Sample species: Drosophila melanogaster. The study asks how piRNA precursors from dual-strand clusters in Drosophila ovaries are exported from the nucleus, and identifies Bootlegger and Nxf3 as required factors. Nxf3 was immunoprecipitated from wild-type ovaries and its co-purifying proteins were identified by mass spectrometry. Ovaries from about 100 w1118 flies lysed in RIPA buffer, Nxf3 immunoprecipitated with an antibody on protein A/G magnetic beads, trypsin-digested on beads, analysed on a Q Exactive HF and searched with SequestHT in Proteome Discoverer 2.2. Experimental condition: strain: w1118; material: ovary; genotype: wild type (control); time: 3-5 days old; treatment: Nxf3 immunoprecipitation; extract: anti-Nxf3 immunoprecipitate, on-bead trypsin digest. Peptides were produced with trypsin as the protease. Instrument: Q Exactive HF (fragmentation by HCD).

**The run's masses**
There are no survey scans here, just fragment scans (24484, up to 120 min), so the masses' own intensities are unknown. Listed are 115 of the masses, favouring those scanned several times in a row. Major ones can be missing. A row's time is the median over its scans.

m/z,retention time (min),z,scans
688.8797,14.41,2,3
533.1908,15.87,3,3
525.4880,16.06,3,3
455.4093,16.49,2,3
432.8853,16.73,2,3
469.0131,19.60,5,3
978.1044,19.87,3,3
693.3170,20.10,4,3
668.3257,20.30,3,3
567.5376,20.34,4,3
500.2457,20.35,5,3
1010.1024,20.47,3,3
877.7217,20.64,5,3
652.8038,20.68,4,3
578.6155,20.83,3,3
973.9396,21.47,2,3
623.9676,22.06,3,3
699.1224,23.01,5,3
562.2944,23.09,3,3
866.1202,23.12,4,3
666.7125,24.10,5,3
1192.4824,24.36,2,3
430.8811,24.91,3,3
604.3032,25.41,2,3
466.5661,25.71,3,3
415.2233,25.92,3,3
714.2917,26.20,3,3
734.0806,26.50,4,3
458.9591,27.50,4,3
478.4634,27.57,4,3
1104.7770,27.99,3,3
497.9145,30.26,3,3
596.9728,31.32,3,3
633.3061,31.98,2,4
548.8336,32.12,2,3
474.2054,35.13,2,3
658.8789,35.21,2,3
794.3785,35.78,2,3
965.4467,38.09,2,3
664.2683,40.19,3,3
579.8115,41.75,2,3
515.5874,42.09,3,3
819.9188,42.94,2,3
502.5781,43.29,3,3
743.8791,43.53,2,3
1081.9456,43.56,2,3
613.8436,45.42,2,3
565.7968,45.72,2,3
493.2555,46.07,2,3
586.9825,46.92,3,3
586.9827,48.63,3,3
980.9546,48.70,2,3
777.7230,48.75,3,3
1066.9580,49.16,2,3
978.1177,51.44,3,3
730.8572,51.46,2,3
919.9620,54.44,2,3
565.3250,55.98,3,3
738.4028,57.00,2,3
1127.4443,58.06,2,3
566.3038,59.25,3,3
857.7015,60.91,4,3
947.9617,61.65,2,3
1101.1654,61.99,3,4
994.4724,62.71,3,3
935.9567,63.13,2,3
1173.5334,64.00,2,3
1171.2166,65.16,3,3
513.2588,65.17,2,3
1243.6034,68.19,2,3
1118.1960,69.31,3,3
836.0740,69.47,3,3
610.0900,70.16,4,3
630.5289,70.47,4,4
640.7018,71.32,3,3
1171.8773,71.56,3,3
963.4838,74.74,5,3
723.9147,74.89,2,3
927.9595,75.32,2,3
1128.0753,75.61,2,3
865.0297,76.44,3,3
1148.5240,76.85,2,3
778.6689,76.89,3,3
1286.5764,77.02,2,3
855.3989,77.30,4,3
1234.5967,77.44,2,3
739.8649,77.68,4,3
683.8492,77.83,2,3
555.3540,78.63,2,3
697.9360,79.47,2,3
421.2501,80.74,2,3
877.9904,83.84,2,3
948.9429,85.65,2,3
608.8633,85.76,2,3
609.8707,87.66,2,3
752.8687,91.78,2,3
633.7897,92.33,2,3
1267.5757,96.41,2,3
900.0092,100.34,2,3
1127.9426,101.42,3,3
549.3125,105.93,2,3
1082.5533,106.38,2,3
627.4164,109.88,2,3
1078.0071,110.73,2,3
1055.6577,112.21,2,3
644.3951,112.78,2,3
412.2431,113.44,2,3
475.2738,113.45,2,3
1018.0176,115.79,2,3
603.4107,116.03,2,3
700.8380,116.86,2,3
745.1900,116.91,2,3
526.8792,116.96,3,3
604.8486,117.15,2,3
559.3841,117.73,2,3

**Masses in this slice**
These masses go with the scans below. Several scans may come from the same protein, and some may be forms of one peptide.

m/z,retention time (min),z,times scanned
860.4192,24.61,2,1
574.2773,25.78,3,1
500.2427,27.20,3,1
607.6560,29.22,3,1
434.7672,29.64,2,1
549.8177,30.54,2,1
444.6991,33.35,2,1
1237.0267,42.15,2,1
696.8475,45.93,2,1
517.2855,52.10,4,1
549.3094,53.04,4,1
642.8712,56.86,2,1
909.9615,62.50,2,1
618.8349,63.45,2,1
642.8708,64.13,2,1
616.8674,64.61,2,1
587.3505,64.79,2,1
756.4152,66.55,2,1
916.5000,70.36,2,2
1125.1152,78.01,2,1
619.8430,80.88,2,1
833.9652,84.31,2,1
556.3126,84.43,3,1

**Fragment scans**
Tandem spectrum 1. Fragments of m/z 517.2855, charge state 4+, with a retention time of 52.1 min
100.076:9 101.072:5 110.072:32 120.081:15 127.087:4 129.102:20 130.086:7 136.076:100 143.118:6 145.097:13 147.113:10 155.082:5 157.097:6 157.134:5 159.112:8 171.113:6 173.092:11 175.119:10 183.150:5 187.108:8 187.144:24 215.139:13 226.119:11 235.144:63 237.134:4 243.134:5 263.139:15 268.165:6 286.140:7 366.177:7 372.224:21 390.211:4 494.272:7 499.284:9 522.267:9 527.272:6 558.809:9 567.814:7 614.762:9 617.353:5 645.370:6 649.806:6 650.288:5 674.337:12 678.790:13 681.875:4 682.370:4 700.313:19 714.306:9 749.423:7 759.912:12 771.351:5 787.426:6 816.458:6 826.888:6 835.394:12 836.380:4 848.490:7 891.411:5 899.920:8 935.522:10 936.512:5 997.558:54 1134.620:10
Proposed peptide: YVATLGVEVHPLIFHTNR
Assignment confidence: almost certain
From: GTP-binding nuclear protein Ran (Ran, Q9VZ23)
Interpreted peaks:
m/z 175.119: y1
m/z 390.211: y3
m/z 527.272: y4
m/z 674.337: y5
m/z 787.426: y6
m/z 997.558: y8
m/z 499.284: y8 2+
m/z 1134.620: y9
m/z 567.814: y9 2+
m/z 617.353: y10 2+
m/z 681.875: y11 2+
m/z 759.912: y13 2+
m/z 816.458: y14 2+
m/z 263.139: b2
m/z 558.809: y9-H2O 2+
m/z 235.144: a2
m/z 129.102: internal-GV-CO
m/z 143.118: internal-VA-CO
m/z 145.097: internal-AT-CO
m/z 155.082: internal-AT-H2O
m/z 157.097: internal-GV
m/z 171.113: internal-VA
m/z 173.092: internal-AT
m/z 187.144: internal-TL-CO
m/z 215.139: internal-TL
m/z 237.134: internal-VH
m/z 286.140: internal-GVE
m/z 366.177: internal-EVH
m/z 110.072: imm(H)
m/z 120.081: imm(F)
m/z 136.076: imm(Y)

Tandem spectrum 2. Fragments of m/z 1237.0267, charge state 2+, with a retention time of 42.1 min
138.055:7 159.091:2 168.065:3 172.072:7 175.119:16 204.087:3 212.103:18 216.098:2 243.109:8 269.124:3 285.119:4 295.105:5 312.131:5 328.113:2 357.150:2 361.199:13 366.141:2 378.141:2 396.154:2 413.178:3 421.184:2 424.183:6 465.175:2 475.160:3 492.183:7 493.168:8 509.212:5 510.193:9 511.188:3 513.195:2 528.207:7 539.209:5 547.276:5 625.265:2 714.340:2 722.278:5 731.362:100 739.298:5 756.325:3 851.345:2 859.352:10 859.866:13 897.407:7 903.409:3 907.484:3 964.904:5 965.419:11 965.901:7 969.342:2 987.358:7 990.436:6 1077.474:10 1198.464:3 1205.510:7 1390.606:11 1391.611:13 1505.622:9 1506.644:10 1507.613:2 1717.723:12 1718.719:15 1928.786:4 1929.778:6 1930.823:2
Proposed peptide: GNASTNPNPDN(deam)GQQSSGDPSWWR
Assignment confidence: highly likely
From: U1 small nuclear ribonucleoprotein 70 kDa (snRNP-U1-70K, P17133)
Interpreted peaks:
m/z 175.119: y1
m/z 361.199: y2
m/z 547.276: y3
m/z 731.362: y5
m/z 903.409: y7
m/z 990.436: y8
m/z 1077.474: y9
m/z 1205.510: y10
m/z 1390.606: y12
m/z 1505.622: y13
m/z 1717.723: y15
m/z 859.352: y15 2+
m/z 1928.786: y17
m/z 964.904: y17 2+
m/z 172.072: b2
m/z 243.109: b3
m/z 756.325: b8
m/z 714.340: y5-NH3
m/z 312.131: b4-H2O
m/z 413.178: b5-H2O
m/z 528.207: b6-NH3
m/z 625.265: b7-NH3
m/z 739.298: b8-NH3
m/z 212.103: internal-NP
m/z 216.098: internal-TN
m/z 328.113: internal-PDN(deam)
m/z 424.183: internal-PNPD
m/z 513.195: internal-PDN(deam)GQ
m/z 539.209: internal-PNPDN(deam)
m/z 159.091: imm(W)
m/z 1391.611: y12 M+1
m/z 1718.719: y15 M+1
m/z 1929.778: y17 M+1

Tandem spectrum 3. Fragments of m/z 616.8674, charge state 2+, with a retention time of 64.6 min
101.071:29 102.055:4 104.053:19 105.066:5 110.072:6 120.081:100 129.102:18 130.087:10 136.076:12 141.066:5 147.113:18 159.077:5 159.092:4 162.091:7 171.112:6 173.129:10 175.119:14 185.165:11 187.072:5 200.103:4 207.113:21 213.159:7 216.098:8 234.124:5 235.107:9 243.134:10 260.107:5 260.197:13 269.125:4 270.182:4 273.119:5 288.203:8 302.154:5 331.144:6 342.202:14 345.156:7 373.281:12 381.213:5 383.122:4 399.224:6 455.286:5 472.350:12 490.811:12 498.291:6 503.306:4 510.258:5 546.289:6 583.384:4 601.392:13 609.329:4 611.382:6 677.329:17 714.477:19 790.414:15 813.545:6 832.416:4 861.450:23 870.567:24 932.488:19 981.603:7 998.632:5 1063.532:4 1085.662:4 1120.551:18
Proposed peptide: FSQGVLEVLLK
Assignment confidence: almost certain
From: GH01576p (msk, Q86NK4)
Interpreted peaks:
m/z 147.113: y1
m/z 260.197: y2
m/z 373.281: y3
m/z 472.350: y4
m/z 601.392: y5
m/z 714.477: y6
m/z 813.545: y7
m/z 870.567: y8
m/z 998.632: y9
m/z 1085.662: y10
m/z 235.107: b2
m/z 129.102: y1-H2O
m/z 130.087: y1-NH3
m/z 583.384: y5-H2O
m/z 981.603: y9-NH3
m/z 490.811: y9-H2O 2+
m/z 345.156: b3-H2O
m/z 207.113: a2
m/z 185.165: internal-VL-CO
m/z 213.159: internal-VL
m/z 216.098: internal-SQ
m/z 243.134: internal-LE
m/z 270.182: internal-GVL
m/z 273.119: internal-SQG
m/z 342.202: internal-VLE
m/z 399.224: internal-GVLE
m/z 455.286: internal-LEVL
m/z 101.071: imm(Q)
m/z 102.055: imm(E)
m/z 120.081: imm(F)

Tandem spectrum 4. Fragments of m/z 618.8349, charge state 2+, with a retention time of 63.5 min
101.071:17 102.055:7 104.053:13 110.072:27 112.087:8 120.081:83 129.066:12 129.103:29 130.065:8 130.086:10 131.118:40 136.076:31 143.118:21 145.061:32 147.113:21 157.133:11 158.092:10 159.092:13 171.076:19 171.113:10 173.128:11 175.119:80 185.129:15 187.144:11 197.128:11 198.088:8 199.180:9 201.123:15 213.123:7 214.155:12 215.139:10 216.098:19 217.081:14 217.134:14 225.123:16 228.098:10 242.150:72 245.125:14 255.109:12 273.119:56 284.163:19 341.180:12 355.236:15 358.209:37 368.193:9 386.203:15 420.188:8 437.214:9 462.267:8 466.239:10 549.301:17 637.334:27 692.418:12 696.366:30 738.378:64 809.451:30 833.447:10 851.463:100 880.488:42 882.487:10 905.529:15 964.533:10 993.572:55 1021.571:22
Proposed peptide: QLGSLTSIFDR
Assignment confidence: almost certain
From: Glucose transporter type 1 (Glut1, Q8IRI6)
Interpreted peaks:
m/z 175.119: y1
m/z 437.214: y3
m/z 637.334: y5
m/z 738.378: y6
m/z 851.463: y7
m/z 242.150: b2
m/z 386.203: b4
m/z 158.092: y1-NH3
m/z 273.119: y2-NH3
m/z 420.188: y3-NH3
m/z 833.447: y7-H2O
m/z 225.123: b2-NH3
m/z 368.193: b4-H2O
m/z 101.071: a1
m/z 214.155: a2
m/z 358.209: a4
m/z 143.118: internal-LG-CO
m/z 145.061: internal-GS
m/z 171.113: internal-LG
m/z 173.128: internal-SL-CO
m/z 187.144: internal-LT-CO
m/z 197.128: internal-LT-H2O
m/z 201.123: internal-SL
m/z 215.139: internal-LT
m/z 112.087: imm(R-NH3)
m/z 120.081: imm(F)

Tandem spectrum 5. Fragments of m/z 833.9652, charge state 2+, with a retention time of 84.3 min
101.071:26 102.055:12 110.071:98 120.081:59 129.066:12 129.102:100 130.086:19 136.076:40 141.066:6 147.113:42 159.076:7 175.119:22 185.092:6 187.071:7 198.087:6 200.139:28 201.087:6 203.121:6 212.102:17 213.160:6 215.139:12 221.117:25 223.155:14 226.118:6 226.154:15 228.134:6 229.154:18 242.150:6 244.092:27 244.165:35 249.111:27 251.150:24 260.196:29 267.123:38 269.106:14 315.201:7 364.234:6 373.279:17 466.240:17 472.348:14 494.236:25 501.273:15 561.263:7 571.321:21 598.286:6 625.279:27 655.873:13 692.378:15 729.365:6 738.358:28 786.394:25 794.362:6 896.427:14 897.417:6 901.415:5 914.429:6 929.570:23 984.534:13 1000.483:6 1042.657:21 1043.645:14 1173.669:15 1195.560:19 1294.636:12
Proposed peptide: DGALHMIGTLADVLLK
Assignment confidence: almost certain
From: GH01576p (msk, Q86NK4)
Interpreted peaks:
m/z 147.113: y1
m/z 260.196: y2
m/z 373.279: y3
m/z 472.348: y4
m/z 929.570: y9
m/z 1042.657: y10
m/z 1173.669: y11
m/z 655.873: y12 2+
m/z 244.092: b3
m/z 494.236: b5
m/z 625.279: b6
m/z 738.358: b7
m/z 896.427: b9
m/z 1195.560: b12
m/z 598.286: b12 2+
m/z 1294.636: b13
m/z 129.102: y1-H2O
m/z 130.086: y1-NH3
m/z 466.240: a5
m/z 242.150: internal-GAL
m/z 110.071: imm(H)

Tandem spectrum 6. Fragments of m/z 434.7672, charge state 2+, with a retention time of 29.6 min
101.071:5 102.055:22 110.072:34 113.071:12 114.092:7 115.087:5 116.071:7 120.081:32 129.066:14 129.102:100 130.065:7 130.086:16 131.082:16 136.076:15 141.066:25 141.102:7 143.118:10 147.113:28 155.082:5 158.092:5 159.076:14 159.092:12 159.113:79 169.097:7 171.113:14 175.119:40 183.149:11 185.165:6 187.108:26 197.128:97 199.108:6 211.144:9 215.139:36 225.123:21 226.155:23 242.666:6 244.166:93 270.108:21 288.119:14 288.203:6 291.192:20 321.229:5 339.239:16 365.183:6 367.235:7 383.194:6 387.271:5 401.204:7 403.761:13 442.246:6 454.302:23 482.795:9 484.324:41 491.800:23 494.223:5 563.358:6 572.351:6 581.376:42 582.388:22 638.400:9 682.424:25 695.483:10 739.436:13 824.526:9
Proposed peptide: SVTPPLVR
Assignment confidence: almost certain
From: Phenylalanine--tRNA ligase alpha subunit (alpha-PheRS, Q9W3J5)
Interpreted peaks:
m/z 175.119: y1
m/z 387.271: y3
m/z 484.324: y4
m/z 242.666: y4 2+
m/z 581.376: y5
m/z 291.192: y5 2+
m/z 682.424: y6
m/z 187.108: b2
m/z 158.092: y1-NH3
m/z 169.097: b2-H2O
m/z 159.113: a2

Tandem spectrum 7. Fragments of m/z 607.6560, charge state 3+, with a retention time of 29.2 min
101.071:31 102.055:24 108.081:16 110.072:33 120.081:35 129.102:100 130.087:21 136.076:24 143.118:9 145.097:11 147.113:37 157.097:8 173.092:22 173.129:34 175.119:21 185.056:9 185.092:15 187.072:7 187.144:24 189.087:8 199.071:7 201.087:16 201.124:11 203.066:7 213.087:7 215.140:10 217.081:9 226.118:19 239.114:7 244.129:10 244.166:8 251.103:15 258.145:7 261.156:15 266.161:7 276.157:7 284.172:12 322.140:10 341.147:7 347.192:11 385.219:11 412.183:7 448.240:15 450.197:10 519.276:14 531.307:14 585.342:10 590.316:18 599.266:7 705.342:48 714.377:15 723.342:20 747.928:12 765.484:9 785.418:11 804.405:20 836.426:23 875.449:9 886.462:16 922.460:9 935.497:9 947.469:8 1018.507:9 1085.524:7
Proposed peptide: SIQAHGELVTAETVTHK
Assignment confidence: almost certain
From: Phenylalanine--tRNA ligase alpha subunit (alpha-PheRS, Q9W3J5)
Interpreted peaks:
m/z 147.113: y1
m/z 284.172: y2
m/z 385.219: y3
m/z 714.377: y6
m/z 785.418: y7
m/z 886.462: y8
m/z 201.124: b2
m/z 723.342: b7
m/z 836.426: b8
m/z 935.497: b9
m/z 129.102: y1-H2O
m/z 130.087: y1-NH3
m/z 266.161: y2-H2O
m/z 173.129: a2
m/z 101.071: imm(Q)
m/z 102.055: imm(E)
m/z 110.072: imm(H)

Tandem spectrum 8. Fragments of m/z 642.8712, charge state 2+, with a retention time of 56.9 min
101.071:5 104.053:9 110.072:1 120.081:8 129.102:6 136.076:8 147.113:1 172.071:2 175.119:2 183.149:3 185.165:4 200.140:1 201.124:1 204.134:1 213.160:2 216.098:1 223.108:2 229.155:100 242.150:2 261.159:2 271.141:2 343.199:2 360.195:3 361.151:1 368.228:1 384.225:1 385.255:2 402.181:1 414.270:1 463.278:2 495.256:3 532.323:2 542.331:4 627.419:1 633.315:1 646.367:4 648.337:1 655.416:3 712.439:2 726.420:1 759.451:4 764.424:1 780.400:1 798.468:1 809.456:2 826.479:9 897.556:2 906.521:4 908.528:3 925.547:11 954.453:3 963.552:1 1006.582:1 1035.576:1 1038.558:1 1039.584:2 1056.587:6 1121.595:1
Proposed peptide: KATLQIGNVMPL
Assignment confidence: almost certain
From: Large ribosomal subunit protein uL2 (RpL8, Q9V3G1)
Interpreted peaks:
m/z 229.155: y2
m/z 360.195: y3
m/z 200.140: b2
m/z 414.270: b4
m/z 542.331: b5
m/z 655.416: b6
m/z 712.439: b7
m/z 826.479: b8
m/z 925.547: b9
m/z 463.278: b9 2+
m/z 1056.587: b10
m/z 809.456: b8-NH3
m/z 908.528: b9-NH3
m/z 627.419: a6
m/z 897.556: a9
m/z 172.071: internal-GN
m/z 242.150: internal-LQ
m/z 271.141: internal-GNV
m/z 343.199: internal-TLQ
m/z 384.225: internal-IGNV
m/z 402.181: internal-GNVM
m/z 101.071: imm(Q)
m/z 104.053: imm(M)

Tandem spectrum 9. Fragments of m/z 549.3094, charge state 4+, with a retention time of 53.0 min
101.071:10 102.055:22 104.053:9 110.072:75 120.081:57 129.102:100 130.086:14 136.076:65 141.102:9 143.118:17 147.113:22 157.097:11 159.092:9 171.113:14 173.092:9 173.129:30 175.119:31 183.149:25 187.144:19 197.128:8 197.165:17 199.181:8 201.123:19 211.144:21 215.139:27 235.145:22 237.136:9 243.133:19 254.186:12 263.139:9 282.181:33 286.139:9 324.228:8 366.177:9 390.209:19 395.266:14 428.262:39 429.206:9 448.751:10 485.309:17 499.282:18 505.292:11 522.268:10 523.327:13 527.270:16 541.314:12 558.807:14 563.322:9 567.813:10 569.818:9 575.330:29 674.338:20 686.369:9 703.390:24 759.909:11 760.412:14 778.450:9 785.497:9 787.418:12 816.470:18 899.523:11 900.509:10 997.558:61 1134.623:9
Against scan 1, the neutral mass is about 128.10 Da heavier. Shared peaks include that scan's y5, y6, y8, y8 2+, y9, y9 2+, y13 2+ and y14 2+.
Proposed peptide: KYVATLGVEVHPLIFHTNR
Assignment confidence: almost certain
From: GTP-binding nuclear protein Ran (Ran, Q9VZ23)
Interpreted peaks:
m/z 175.119: y1
m/z 390.209: y3
m/z 527.270: y4
m/z 674.338: y5
m/z 787.418: y6
m/z 900.509: y7
m/z 997.558: y8
m/z 499.282: y8 2+
m/z 1134.623: y9
m/z 567.813: y9 2+
m/z 759.909: y13 2+
m/z 816.470: y14 2+
m/z 563.322: b5
m/z 558.807: y9-H2O 2+
m/z 286.139: internal-GVE
m/z 324.228: internal-PLI
m/z 366.177: internal-EVH
m/z 102.055: imm(E)
m/z 110.072: imm(H)
m/z 120.081: imm(F)
m/z 136.076: imm(Y)
m/z 760.412: y13 2+ M+1

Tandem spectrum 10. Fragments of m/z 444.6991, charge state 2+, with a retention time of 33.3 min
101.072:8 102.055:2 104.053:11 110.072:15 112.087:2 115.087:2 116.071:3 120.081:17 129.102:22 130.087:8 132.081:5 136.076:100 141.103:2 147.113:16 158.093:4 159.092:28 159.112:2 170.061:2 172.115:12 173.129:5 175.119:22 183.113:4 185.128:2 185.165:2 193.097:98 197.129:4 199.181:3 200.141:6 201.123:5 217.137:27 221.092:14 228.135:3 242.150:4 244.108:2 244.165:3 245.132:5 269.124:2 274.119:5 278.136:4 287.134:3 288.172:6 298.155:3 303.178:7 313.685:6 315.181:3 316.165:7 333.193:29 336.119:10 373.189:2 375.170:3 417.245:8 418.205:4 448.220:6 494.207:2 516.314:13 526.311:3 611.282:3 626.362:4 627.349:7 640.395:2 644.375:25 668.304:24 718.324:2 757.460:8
Proposed peptide: GYGYDWK
Assignment confidence: highly likely
From: Phenylalanine--tRNA ligase alpha subunit (alpha-PheRS, Q9W3J5)
Interpreted peaks:
m/z 147.113: y1
m/z 333.193: y2
m/z 448.220: y3
m/z 611.282: y4
m/z 668.304: y5
m/z 221.092: b2
m/z 129.102: y1-H2O
m/z 130.087: y1-NH3
m/z 315.181: y2-H2O
m/z 316.165: y2-NH3
m/z 193.097: a2
m/z 336.119: internal-GYD
m/z 136.076: imm(Y)
m/z 159.092: imm(W)
Likely also present: MLQVIER, 2+, precursor 444.75. Ions: y1 175.119, b2 245.132, b3 373.189, y3 417.245, y4 516.314, y5 644.375, y6 757.460

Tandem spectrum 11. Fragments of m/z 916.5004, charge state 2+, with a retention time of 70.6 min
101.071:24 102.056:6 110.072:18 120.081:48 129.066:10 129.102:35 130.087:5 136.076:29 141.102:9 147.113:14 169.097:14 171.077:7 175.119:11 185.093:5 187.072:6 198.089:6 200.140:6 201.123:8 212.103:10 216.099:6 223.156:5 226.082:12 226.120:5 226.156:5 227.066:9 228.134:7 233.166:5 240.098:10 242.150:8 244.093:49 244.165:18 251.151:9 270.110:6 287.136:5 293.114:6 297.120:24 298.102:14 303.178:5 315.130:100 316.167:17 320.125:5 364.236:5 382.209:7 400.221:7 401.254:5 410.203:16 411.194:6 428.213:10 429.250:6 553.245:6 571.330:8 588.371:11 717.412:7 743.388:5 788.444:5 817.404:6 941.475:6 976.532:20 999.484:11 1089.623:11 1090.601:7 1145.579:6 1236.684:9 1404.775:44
Proposed peptide: QDALPAFISTAESLQIK
Assignment confidence: almost certain
From: Modifier of mdg4 (mod(mdg4), Q86B87)
Interpreted peaks:
m/z 147.113: y1
m/z 588.371: y5
m/z 717.412: y6
m/z 788.444: y7
m/z 976.532: y9
m/z 1089.623: y10
m/z 1236.684: y11
m/z 1404.775: y13
m/z 244.093: b2
m/z 315.130: b3
m/z 428.213: b4
m/z 129.102: y1-H2O
m/z 130.087: y1-NH3
m/z 226.082: b2-H2O
m/z 227.066: b2-NH3
m/z 297.120: b3-H2O
m/z 298.102: b3-NH3
m/z 410.203: b4-H2O
m/z 101.071: a1
m/z 216.099: a2
m/z 287.136: a3
m/z 400.221: a4
m/z 141.102: internal-PA-CO
m/z 169.097: internal-PA
m/z 187.072: internal-DA
m/z 201.123: internal-IS
m/z 242.150: internal-LQ
m/z 316.167: internal-PAF
m/z 429.250: internal-LPAF
m/z 102.056: imm(E)
m/z 120.081: imm(F)

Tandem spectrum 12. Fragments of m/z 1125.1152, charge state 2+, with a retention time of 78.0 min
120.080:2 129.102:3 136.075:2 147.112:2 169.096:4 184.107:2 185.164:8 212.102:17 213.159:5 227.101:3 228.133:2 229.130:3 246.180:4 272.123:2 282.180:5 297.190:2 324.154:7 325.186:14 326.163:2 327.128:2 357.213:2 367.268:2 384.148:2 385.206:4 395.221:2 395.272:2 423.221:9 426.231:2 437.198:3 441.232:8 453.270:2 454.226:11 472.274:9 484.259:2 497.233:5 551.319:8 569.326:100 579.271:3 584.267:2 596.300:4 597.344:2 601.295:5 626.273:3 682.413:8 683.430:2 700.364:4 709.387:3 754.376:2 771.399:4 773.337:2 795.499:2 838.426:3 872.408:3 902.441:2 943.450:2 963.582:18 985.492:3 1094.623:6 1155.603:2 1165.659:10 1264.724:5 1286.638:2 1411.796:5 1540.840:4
Proposed peptide: LVGDPNLEFVAMPALLPPEVK
Assignment confidence: almost certain
From: GTP-binding nuclear protein Ran (Ran, Q9VZ23)
Interpreted peaks:
m/z 147.112: y1
m/z 246.180: y2
m/z 472.274: y4
m/z 569.326: y5
m/z 682.413: y6
m/z 795.499: y7
m/z 963.582: y9
m/z 1094.623: y10
m/z 1165.659: y11
m/z 1264.724: y12
m/z 1411.796: y13
m/z 1540.840: y14
m/z 213.159: b2
m/z 385.206: b4
m/z 596.300: b6
m/z 709.387: b7
m/z 838.426: b8
m/z 985.492: b9
m/z 1155.603: b11
m/z 1286.638: b12
m/z 129.102: y1-H2O
m/z 357.213: y3-H2O
m/z 551.319: y5-H2O
m/z 579.271: b6-NH3
m/z 185.164: a2
m/z 169.096: internal-PA
m/z 184.107: internal-PN-CO
m/z 212.102: internal-PN
m/z 227.101: internal-PE
m/z 228.133: internal-NL
m/z 272.123: internal-VGD
m/z 282.180: internal-PAL
m/z 324.154: internal-PPE
m/z 325.186: internal-PNL
m/z 327.128: internal-DPN
m/z 384.148: internal-GDPN
m/z 423.221: internal-PPEV
m/z 454.226: internal-PNLE
m/z 601.295: internal-PNLEF
m/z 700.364: internal-PNLEFV
m/z 120.080: imm(F)

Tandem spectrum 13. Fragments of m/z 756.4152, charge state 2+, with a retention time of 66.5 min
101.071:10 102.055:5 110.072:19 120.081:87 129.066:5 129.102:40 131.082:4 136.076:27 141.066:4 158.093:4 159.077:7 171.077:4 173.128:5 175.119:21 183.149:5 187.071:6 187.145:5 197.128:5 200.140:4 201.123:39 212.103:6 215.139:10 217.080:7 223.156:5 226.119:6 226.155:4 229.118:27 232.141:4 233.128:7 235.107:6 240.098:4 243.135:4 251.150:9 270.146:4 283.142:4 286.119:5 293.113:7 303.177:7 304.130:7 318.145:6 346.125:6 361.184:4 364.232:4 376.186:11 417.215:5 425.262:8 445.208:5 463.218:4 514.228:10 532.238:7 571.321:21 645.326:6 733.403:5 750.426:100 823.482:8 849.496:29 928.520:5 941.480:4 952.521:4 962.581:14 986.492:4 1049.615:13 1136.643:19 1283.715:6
Proposed peptide: DIFSSLVPVELHR
Assignment confidence: almost certain
From: ALG-2 interacting protein X (ALiX, Q9VB05)
Interpreted peaks:
m/z 175.119: y1
m/z 425.262: y3
m/z 750.426: y6
m/z 849.496: y7
m/z 962.581: y8
m/z 1049.615: y9
m/z 1136.643: y10
m/z 1283.715: y11
m/z 229.118: b2
m/z 376.186: b3
m/z 463.218: b4
m/z 158.093: y1-NH3
m/z 733.403: y6-NH3
m/z 445.208: b4-H2O
m/z 532.238: b5-H2O
m/z 645.326: b6-H2O
m/z 201.123: a2
m/z 197.128: internal-VP
m/z 215.139: internal-EL-CO
m/z 223.156: internal-LH-CO
m/z 235.107: internal-FS
m/z 243.135: internal-EL
m/z 251.150: internal-LH
m/z 102.055: imm(E)
m/z 110.072: imm(H)
m/z 120.081: imm(F)

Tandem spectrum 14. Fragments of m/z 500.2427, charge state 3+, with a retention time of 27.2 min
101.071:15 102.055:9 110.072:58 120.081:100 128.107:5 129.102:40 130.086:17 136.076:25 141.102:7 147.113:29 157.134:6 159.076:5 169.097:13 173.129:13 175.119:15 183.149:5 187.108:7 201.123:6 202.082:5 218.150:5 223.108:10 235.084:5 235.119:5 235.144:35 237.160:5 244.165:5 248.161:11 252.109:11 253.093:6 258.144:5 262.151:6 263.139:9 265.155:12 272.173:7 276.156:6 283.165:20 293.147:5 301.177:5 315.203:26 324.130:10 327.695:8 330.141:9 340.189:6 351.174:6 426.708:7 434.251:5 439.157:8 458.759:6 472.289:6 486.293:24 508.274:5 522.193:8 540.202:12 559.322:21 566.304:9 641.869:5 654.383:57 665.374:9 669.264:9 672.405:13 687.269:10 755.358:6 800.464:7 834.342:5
Proposed peptide: DAHDTFFVNHPAK
Assignment confidence: almost certain
From: Phenylalanine--tRNA ligase alpha subunit (alpha-PheRS, Q9W3J5)
Interpreted peaks:
m/z 147.113: y1
m/z 218.150: y2
m/z 315.203: y3
m/z 566.304: y5
m/z 665.374: y6
m/z 324.130: b3
m/z 439.157: b4
m/z 540.202: b5
m/z 687.269: b6
m/z 834.342: b7
m/z 129.102: y1-H2O
m/z 130.086: y1-NH3
m/z 201.123: y2-NH3
m/z 434.251: y4-H2O
m/z 522.193: b5-H2O
m/z 669.264: b6-H2O
m/z 159.076: a2
m/z 110.072: imm(H)
m/z 120.081: imm(F)

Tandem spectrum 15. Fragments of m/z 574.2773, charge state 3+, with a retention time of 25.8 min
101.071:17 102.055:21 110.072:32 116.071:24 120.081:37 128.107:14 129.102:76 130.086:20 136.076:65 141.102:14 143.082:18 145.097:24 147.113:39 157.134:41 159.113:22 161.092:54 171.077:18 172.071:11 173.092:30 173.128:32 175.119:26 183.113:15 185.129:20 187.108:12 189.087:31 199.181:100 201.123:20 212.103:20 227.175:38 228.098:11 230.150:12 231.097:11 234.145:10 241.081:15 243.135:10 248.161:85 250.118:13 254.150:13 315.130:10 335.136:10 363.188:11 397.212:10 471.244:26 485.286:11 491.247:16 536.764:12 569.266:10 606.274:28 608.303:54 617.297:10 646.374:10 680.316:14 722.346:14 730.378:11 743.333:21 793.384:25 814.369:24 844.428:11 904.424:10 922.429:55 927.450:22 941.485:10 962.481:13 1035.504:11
Proposed peptide: TSGNYATVIAHN(deam)QDTK
Assignment confidence: almost certain
From: Large ribosomal subunit protein uL2 (RpL8, Q9V3G1)
Interpreted peaks:
m/z 147.113: y1
m/z 248.161: y2
m/z 363.188: y3
m/z 491.247: y4
m/z 606.274: y5
m/z 743.333: y6
m/z 814.369: y7
m/z 927.450: y8
m/z 189.087: b2
m/z 129.102: y1-H2O
m/z 130.086: y1-NH3
m/z 230.150: y2-H2O
m/z 116.071: y2-NH3 2+
m/z 173.092: y3-H2O 2+
m/z 171.077: b2-H2O
m/z 228.098: b3-H2O
m/z 161.092: a2
m/z 335.136: internal-GNY
m/z 101.071: imm(Q)
m/z 110.072: imm(H)
m/z 136.076: imm(Y)

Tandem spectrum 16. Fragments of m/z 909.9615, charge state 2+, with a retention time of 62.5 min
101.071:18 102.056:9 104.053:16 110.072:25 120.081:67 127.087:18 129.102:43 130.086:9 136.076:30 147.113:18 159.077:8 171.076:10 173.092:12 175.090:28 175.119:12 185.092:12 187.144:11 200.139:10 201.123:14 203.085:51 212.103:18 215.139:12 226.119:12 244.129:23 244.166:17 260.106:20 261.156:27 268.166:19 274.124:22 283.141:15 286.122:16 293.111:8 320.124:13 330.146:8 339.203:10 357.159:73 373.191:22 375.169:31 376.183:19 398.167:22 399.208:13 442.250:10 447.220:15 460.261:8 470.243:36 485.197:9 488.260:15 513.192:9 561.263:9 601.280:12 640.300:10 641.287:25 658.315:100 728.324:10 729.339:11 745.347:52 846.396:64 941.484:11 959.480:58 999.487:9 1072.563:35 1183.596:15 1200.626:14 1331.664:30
Proposed peptide: AMATIMQIITSPNADNK
Assignment confidence: almost certain
From: GH01576p (msk, Q86NK4)
Interpreted peaks:
m/z 147.113: y1
m/z 261.156: y2
m/z 376.183: y3
m/z 447.220: y4
m/z 561.263: y5
m/z 658.315: y6
m/z 745.347: y7
m/z 846.396: y8
m/z 959.480: y9
m/z 1072.563: y10
m/z 1200.626: y11
m/z 1331.664: y12
m/z 203.085: b2
m/z 274.124: b3
m/z 375.169: b4
m/z 129.102: y1-H2O
m/z 130.086: y1-NH3
m/z 244.129: y2-NH3
m/z 640.300: y6-H2O
m/z 641.287: y6-NH3
m/z 728.324: y7-NH3
m/z 1183.596: y11-NH3
m/z 357.159: b4-H2O
m/z 470.243: b5-H2O
m/z 601.280: b6-H2O
m/z 729.339: b7-H2O
m/z 175.090: a2
m/z 173.092: internal-AT
m/z 185.092: internal-SP
m/z 187.144: internal-TI-CO
m/z 212.103: internal-PN
m/z 215.139: internal-TI
m/z 260.106: internal-MQ
m/z 283.141: internal-PNA
m/z 373.191: internal-IMQ
m/z 398.167: internal-PNAD
m/z 101.071: imm(Q)
m/z 104.053: imm(M)

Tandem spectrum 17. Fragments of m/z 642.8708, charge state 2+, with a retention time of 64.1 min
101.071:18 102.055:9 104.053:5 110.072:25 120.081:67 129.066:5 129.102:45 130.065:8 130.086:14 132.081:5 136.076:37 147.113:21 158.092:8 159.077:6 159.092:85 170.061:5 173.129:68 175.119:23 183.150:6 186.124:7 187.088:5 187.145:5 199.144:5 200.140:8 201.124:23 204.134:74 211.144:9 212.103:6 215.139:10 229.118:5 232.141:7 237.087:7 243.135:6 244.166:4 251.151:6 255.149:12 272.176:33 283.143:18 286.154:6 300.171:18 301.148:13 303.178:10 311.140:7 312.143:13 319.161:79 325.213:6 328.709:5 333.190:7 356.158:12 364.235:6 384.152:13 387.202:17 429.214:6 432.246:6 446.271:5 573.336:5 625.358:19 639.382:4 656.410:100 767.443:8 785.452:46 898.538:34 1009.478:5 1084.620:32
Proposed peptide: TVWLEPLLTGR
Assignment confidence: almost certain
From: glutathione transferase (GstT3, E1JJS1)
Interpreted peaks:
m/z 175.119: y1
m/z 232.141: y2
m/z 333.190: y3
m/z 446.271: y4
m/z 656.410: y6
m/z 328.709: y6 2+
m/z 785.452: y7
m/z 898.538: y8
m/z 1084.620: y9
m/z 201.124: b2
m/z 387.202: b3
m/z 158.092: y1-NH3
m/z 639.382: y6-NH3
m/z 767.443: y7-H2O
m/z 173.129: a2
m/z 429.214: internal-WLE
m/z 102.055: imm(E)
m/z 159.092: imm(W)

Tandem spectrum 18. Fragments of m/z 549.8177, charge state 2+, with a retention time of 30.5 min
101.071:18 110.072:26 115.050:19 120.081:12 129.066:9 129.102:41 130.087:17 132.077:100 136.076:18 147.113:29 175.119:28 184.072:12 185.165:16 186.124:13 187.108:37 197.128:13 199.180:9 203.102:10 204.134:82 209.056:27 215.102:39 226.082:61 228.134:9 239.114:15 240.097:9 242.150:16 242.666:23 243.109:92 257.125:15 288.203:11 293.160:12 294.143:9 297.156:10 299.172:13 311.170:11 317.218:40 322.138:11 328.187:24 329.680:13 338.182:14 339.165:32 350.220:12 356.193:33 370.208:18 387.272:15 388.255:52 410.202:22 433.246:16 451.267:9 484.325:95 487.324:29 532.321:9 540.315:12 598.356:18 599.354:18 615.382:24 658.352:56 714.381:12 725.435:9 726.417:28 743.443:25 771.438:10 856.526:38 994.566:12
Proposed peptide: NQLQQVALGK
Assignment confidence: almost certain
From: Phenylalanine--tRNA ligase alpha subunit (alpha-PheRS, Q9W3J5)
Interpreted peaks:
m/z 147.113: y1
m/z 204.134: y2
m/z 317.218: y3
m/z 388.255: y4
m/z 487.324: y5
m/z 615.382: y6
m/z 743.443: y7
m/z 856.526: y8
m/z 243.109: b2
m/z 356.193: b3
m/z 129.102: y1-H2O
m/z 130.087: y1-NH3
m/z 186.124: y2-H2O
m/z 187.108: y2-NH3
m/z 598.356: y6-NH3
m/z 726.417: y7-NH3
m/z 226.082: b2-NH3
m/z 338.182: b3-H2O
m/z 339.165: b3-NH3
m/z 228.134: internal-QV
m/z 242.150: internal-QL
m/z 257.125: internal-QQ
m/z 299.172: internal-QVA
m/z 370.208: internal-QLQ
m/z 101.071: imm(Q)

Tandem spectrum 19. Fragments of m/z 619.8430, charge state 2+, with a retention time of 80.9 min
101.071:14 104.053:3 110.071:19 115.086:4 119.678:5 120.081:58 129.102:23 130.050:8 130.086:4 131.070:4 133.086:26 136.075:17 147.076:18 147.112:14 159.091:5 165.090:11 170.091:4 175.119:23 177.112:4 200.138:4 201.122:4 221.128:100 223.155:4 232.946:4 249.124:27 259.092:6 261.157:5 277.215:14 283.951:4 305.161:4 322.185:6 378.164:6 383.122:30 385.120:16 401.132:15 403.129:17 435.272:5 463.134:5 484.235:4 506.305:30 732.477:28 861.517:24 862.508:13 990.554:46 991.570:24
Proposed peptide: TFEEILALFR
Assignment confidence: almost certain
From: Glucose transporter type 1 (Glut1, Q8IRI6)
Interpreted peaks:
m/z 175.119: y1
m/z 322.185: y2
m/z 435.272: y3
m/z 506.305: y4
m/z 732.477: y6
m/z 861.517: y7
m/z 990.554: y8
m/z 249.124: b2
m/z 378.164: b3
m/z 305.161: y2-NH3
m/z 221.128: a2
m/z 259.092: internal-EE
m/z 261.157: internal-LF
m/z 120.081: imm(F)

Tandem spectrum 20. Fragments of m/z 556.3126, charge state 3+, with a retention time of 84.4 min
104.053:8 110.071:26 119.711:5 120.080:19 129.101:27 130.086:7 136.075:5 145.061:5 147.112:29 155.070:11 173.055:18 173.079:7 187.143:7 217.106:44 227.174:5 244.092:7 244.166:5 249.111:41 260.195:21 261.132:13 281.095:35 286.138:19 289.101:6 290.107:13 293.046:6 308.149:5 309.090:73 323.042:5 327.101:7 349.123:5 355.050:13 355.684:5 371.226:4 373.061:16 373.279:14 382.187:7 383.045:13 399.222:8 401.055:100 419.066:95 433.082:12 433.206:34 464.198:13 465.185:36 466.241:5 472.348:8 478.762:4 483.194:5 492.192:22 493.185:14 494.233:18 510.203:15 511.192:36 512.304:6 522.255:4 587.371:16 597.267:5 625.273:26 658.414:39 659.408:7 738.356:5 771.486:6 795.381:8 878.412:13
Same neutral mass as scan 5, at another charge and at about the same time. The peaks in common include that scan's b3, b5, b6, b7, y1, y2, y3 and y4.
Proposed peptide: DGALHMIGTLADVLLK
Assignment confidence: almost certain
From: GH01576p (msk, Q86NK4)
Interpreted peaks:
m/z 147.112: y1
m/z 260.195: y2
m/z 373.279: y3
m/z 187.143: y3 2+
m/z 472.348: y4
m/z 587.371: y5
m/z 658.414: y6
m/z 173.055: b2
m/z 244.092: b3
m/z 494.233: b5
m/z 625.273: b6
m/z 738.356: b7
m/z 795.381: b8
m/z 129.101: y1-H2O
m/z 130.086: y1-NH3
m/z 878.412: b9-H2O
m/z 145.061: a2
m/z 466.241: a5
m/z 286.138: internal-ADV
m/z 382.187: internal-LHM
m/z 399.222: internal-LADV
m/z 104.053: imm(M)
m/z 110.071: imm(H)

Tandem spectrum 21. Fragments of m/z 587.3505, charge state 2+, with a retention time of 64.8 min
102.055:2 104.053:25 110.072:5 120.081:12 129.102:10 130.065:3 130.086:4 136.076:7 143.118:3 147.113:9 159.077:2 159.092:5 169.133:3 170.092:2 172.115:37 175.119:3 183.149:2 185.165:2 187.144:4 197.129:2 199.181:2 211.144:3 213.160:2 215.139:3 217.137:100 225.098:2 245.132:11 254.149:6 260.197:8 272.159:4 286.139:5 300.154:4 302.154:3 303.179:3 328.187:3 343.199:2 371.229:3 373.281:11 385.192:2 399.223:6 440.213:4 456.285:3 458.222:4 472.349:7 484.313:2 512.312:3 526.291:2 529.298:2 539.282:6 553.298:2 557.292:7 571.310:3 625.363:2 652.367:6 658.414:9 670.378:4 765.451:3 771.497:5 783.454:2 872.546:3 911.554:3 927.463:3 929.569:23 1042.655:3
Relative to scan 5, the neutral mass is about 493.23 Da lighter. Shared peaks include that scan's y1, y2, y3, y4, y9 and y10. Moved by the same mass: scan 5's b7 to 245.132 (b2 here).
Proposed peptide: MIGTLADVLLK
Assignment confidence: almost certain
From: GH01576p (msk, Q86NK4)
Interpreted peaks:
m/z 147.113: y1
m/z 260.197: y2
m/z 373.281: y3
m/z 472.349: y4
m/z 658.414: y6
m/z 771.497: y7
m/z 872.546: y8
m/z 929.569: y9
m/z 1042.655: y10
m/z 245.132: b2
m/z 302.154: b3
m/z 129.102: y1-H2O
m/z 130.086: y1-NH3
m/z 911.554: y9-H2O
m/z 456.285: y9-H2O 2+
m/z 385.192: b4-H2O
m/z 217.137: a2
m/z 159.077: internal-GT
m/z 185.165: internal-VL-CO
m/z 187.144: internal-TL-CO
m/z 197.129: internal-TL-H2O
m/z 213.160: internal-VL
m/z 215.139: internal-TL
m/z 254.149: internal-IGT-H2O
m/z 272.159: internal-IGT
m/z 286.139: internal-ADV
m/z 300.154: internal-LAD
m/z 328.187: internal-DVL
m/z 343.199: internal-GTLA
m/z 399.223: internal-LADV
m/z 104.053: imm(M)

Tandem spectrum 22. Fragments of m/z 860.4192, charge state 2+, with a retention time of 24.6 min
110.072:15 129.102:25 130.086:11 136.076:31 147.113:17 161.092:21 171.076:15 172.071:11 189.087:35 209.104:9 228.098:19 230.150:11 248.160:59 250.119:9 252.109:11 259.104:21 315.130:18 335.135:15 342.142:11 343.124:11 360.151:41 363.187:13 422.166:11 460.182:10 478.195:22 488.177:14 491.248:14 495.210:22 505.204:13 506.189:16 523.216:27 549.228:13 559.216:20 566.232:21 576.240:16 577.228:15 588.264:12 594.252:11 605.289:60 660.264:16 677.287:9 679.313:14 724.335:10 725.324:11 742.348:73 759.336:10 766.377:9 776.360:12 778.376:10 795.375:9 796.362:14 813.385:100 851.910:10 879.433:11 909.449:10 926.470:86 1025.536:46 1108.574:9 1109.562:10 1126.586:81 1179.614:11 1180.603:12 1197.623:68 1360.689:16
Relative to scan 15, this peptide measures about 0.99 Da lighter. Shared peaks include scan 15's b2, y1, y2, y3 and y4. Moved by the same mass: that scan's y5 to 605.289, y6 to 742.348, y7 to 813.385, y8 to 926.470.
Proposed peptide: TSGNYATVIAHNQDTK
Assignment confidence: almost certain
From: Large ribosomal subunit protein uL2 (RpL8, Q9V3G1)
Interpreted peaks:
m/z 147.113: y1
m/z 248.160: y2
m/z 363.187: y3
m/z 491.248: y4
m/z 605.289: y5
m/z 742.348: y6
m/z 813.385: y7
m/z 926.470: y8
m/z 1025.536: y9
m/z 1126.586: y10
m/z 1197.623: y11
m/z 1360.689: y12
m/z 766.377: y14 2+
m/z 189.087: b2
m/z 360.151: b4
m/z 523.216: b5
m/z 594.252: b6
m/z 129.102: y1-H2O
m/z 130.086: y1-NH3
m/z 230.150: y2-H2O
m/z 588.264: y5-NH3
m/z 724.335: y6-H2O
m/z 725.324: y6-NH3
m/z 795.375: y7-H2O
m/z 796.362: y7-NH3
m/z 909.449: y8-NH3
m/z 1108.574: y10-H2O
m/z 1109.562: y10-NH3
m/z 1179.614: y11-H2O
m/z 1180.603: y11-NH3
m/z 171.076: b2-H2O
m/z 228.098: b3-H2O
m/z 342.142: b4-H2O
m/z 343.124: b4-NH3
m/z 505.204: b5-H2O
m/z 506.189: b5-NH3
m/z 576.240: b6-H2O
m/z 577.228: b6-NH3
m/z 677.287: b7-H2O
m/z 776.360: b8-H2O
m/z 161.092: a2
m/z 851.910: precursor-NH3 2+
m/z 172.071: internal-GN
m/z 209.104: internal-AH
m/z 252.109: internal-HN
m/z 259.104: internal-SGN
m/z 335.135: internal-GNY
m/z 422.166: internal-SGNY
m/z 110.072: imm(H)
m/z 136.076: imm(Y)

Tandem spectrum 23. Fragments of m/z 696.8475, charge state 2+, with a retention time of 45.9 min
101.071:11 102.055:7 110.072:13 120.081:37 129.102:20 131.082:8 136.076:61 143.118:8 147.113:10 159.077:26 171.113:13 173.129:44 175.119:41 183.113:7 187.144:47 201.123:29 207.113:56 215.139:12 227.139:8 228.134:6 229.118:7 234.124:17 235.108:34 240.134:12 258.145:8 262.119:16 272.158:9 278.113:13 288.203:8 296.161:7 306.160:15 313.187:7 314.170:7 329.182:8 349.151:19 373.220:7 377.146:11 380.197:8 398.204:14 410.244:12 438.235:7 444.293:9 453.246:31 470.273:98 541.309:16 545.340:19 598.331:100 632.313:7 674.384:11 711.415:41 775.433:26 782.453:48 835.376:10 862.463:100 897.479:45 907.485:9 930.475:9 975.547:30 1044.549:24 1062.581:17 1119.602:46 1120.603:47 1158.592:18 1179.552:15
Proposed peptide: AYNFDALGAPPTR
Assignment confidence: almost certain
From: Phenylalanine--tRNA ligase alpha subunit (alpha-PheRS, Q9W3J5)
Interpreted peaks:
m/z 175.119: y1
m/z 373.220: y3
m/z 470.273: y4
m/z 541.309: y5
m/z 598.331: y6
m/z 711.415: y7
m/z 782.453: y8
m/z 897.479: y9
m/z 1044.549: y10
m/z 1158.592: y11
m/z 235.108: b2
m/z 349.151: b3
m/z 453.246: y4-NH3
m/z 207.113: a2
m/z 143.118: internal-LG-CO
m/z 171.113: internal-LG
m/z 234.124: internal-NF-CO
m/z 262.119: internal-NF
m/z 278.113: internal-YN
m/z 296.161: internal-PPT
m/z 313.187: internal-ALGA
m/z 377.146: internal-NFD
m/z 120.081: imm(F)
m/z 136.076: imm(Y)
Likely also present: TGLGSISTETGVLR, 2+, precursor 695.88. Ions: b2 159.077, b3 272.158, y2 288.203, b4 329.182, y4 444.293, y5 545.340, y6 674.384, y7 775.433, y8 862.463, y9 975.547, y10 1062.581, y11 1119.602

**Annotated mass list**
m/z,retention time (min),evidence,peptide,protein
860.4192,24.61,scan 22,TSGNYATVIAHNQDTK,RpL8
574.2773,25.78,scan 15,TSGNYATVIAHN(deam)QDTK,RpL8
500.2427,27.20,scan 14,DAHDTFFVNHPAK,alpha-PheRS
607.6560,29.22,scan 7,SIQAHGELVTAETVTHK,alpha-PheRS
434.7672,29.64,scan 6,SVTPPLVR,alpha-PheRS
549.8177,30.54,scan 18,NQLQQVALGK,alpha-PheRS
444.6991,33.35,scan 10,GYGYDWK,alpha-PheRS
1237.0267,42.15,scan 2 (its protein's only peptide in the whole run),GNASTNPNPDN(deam)GQQSSGDPSWWR,snRNP-U1-70K (rests on one peptide)
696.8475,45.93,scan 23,AYNFDALGAPPTR,alpha-PheRS
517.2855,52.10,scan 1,YVATLGVEVHPLIFHTNR,Ran
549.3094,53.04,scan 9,KYVATLGVEVHPLIFHTNR,Ran
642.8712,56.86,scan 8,KATLQIGNVMPL,RpL8
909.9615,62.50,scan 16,AMATIMQIITSPNADNK,msk
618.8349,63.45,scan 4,QLGSLTSIFDR,Glut1
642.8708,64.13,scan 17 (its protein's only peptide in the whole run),TVWLEPLLTGR,GstT3 (rests on one peptide)
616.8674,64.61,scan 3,FSQGVLEVLLK,msk
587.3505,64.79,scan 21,MIGTLADVLLK,msk
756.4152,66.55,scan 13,DIFSSLVPVELHR,ALiX
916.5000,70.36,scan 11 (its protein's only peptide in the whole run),QDALPAFISTAESLQIK,mod(mdg4) (rests on one peptide)
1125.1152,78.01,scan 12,LVGDPNLEFVAMPALLPPEVK,Ran
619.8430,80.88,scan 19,TFEEILALFR,Glut1
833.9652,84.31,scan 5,DGALHMIGTLADVLLK,msk
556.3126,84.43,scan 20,DGALHMIGTLADVLLK,msk

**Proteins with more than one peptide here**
- Scans 1, 9 and 12: 3 peptides of GTP-binding nuclear protein Ran (Ran, Q9VZ23). These scans cover residues 38-56 and 168-188 of its 216 residues.
- Scans 3, 5, 16, 20 and 21: 4 peptides of GH01576p (msk, Q86NK4). These scans cover residues 298-308, 413-429 and 432-447 of its 1049 residues.
- Scans 4 and 19: 2 peptides of Glucose transporter type 1 (Glut1, Q8IRI6). These scans cover residues 462-471 and 951-961 of its 1440 residues.
- Scans 6, 7, 10, 14, 18 and 23: 6 peptides of Phenylalanine--tRNA ligase alpha subunit (alpha-PheRS, Q9W3J5). These scans cover residues 41-57, 118-125, 137-146, 208-220, 271-283 and 308-314 of its 498 residues.
- Scans 8, 15 and 22: 2 peptides of Large ribosomal subunit protein uL2 (RpL8, Q9V3G1). These scans cover residues 93-104 and 129-144 of its 256 residues.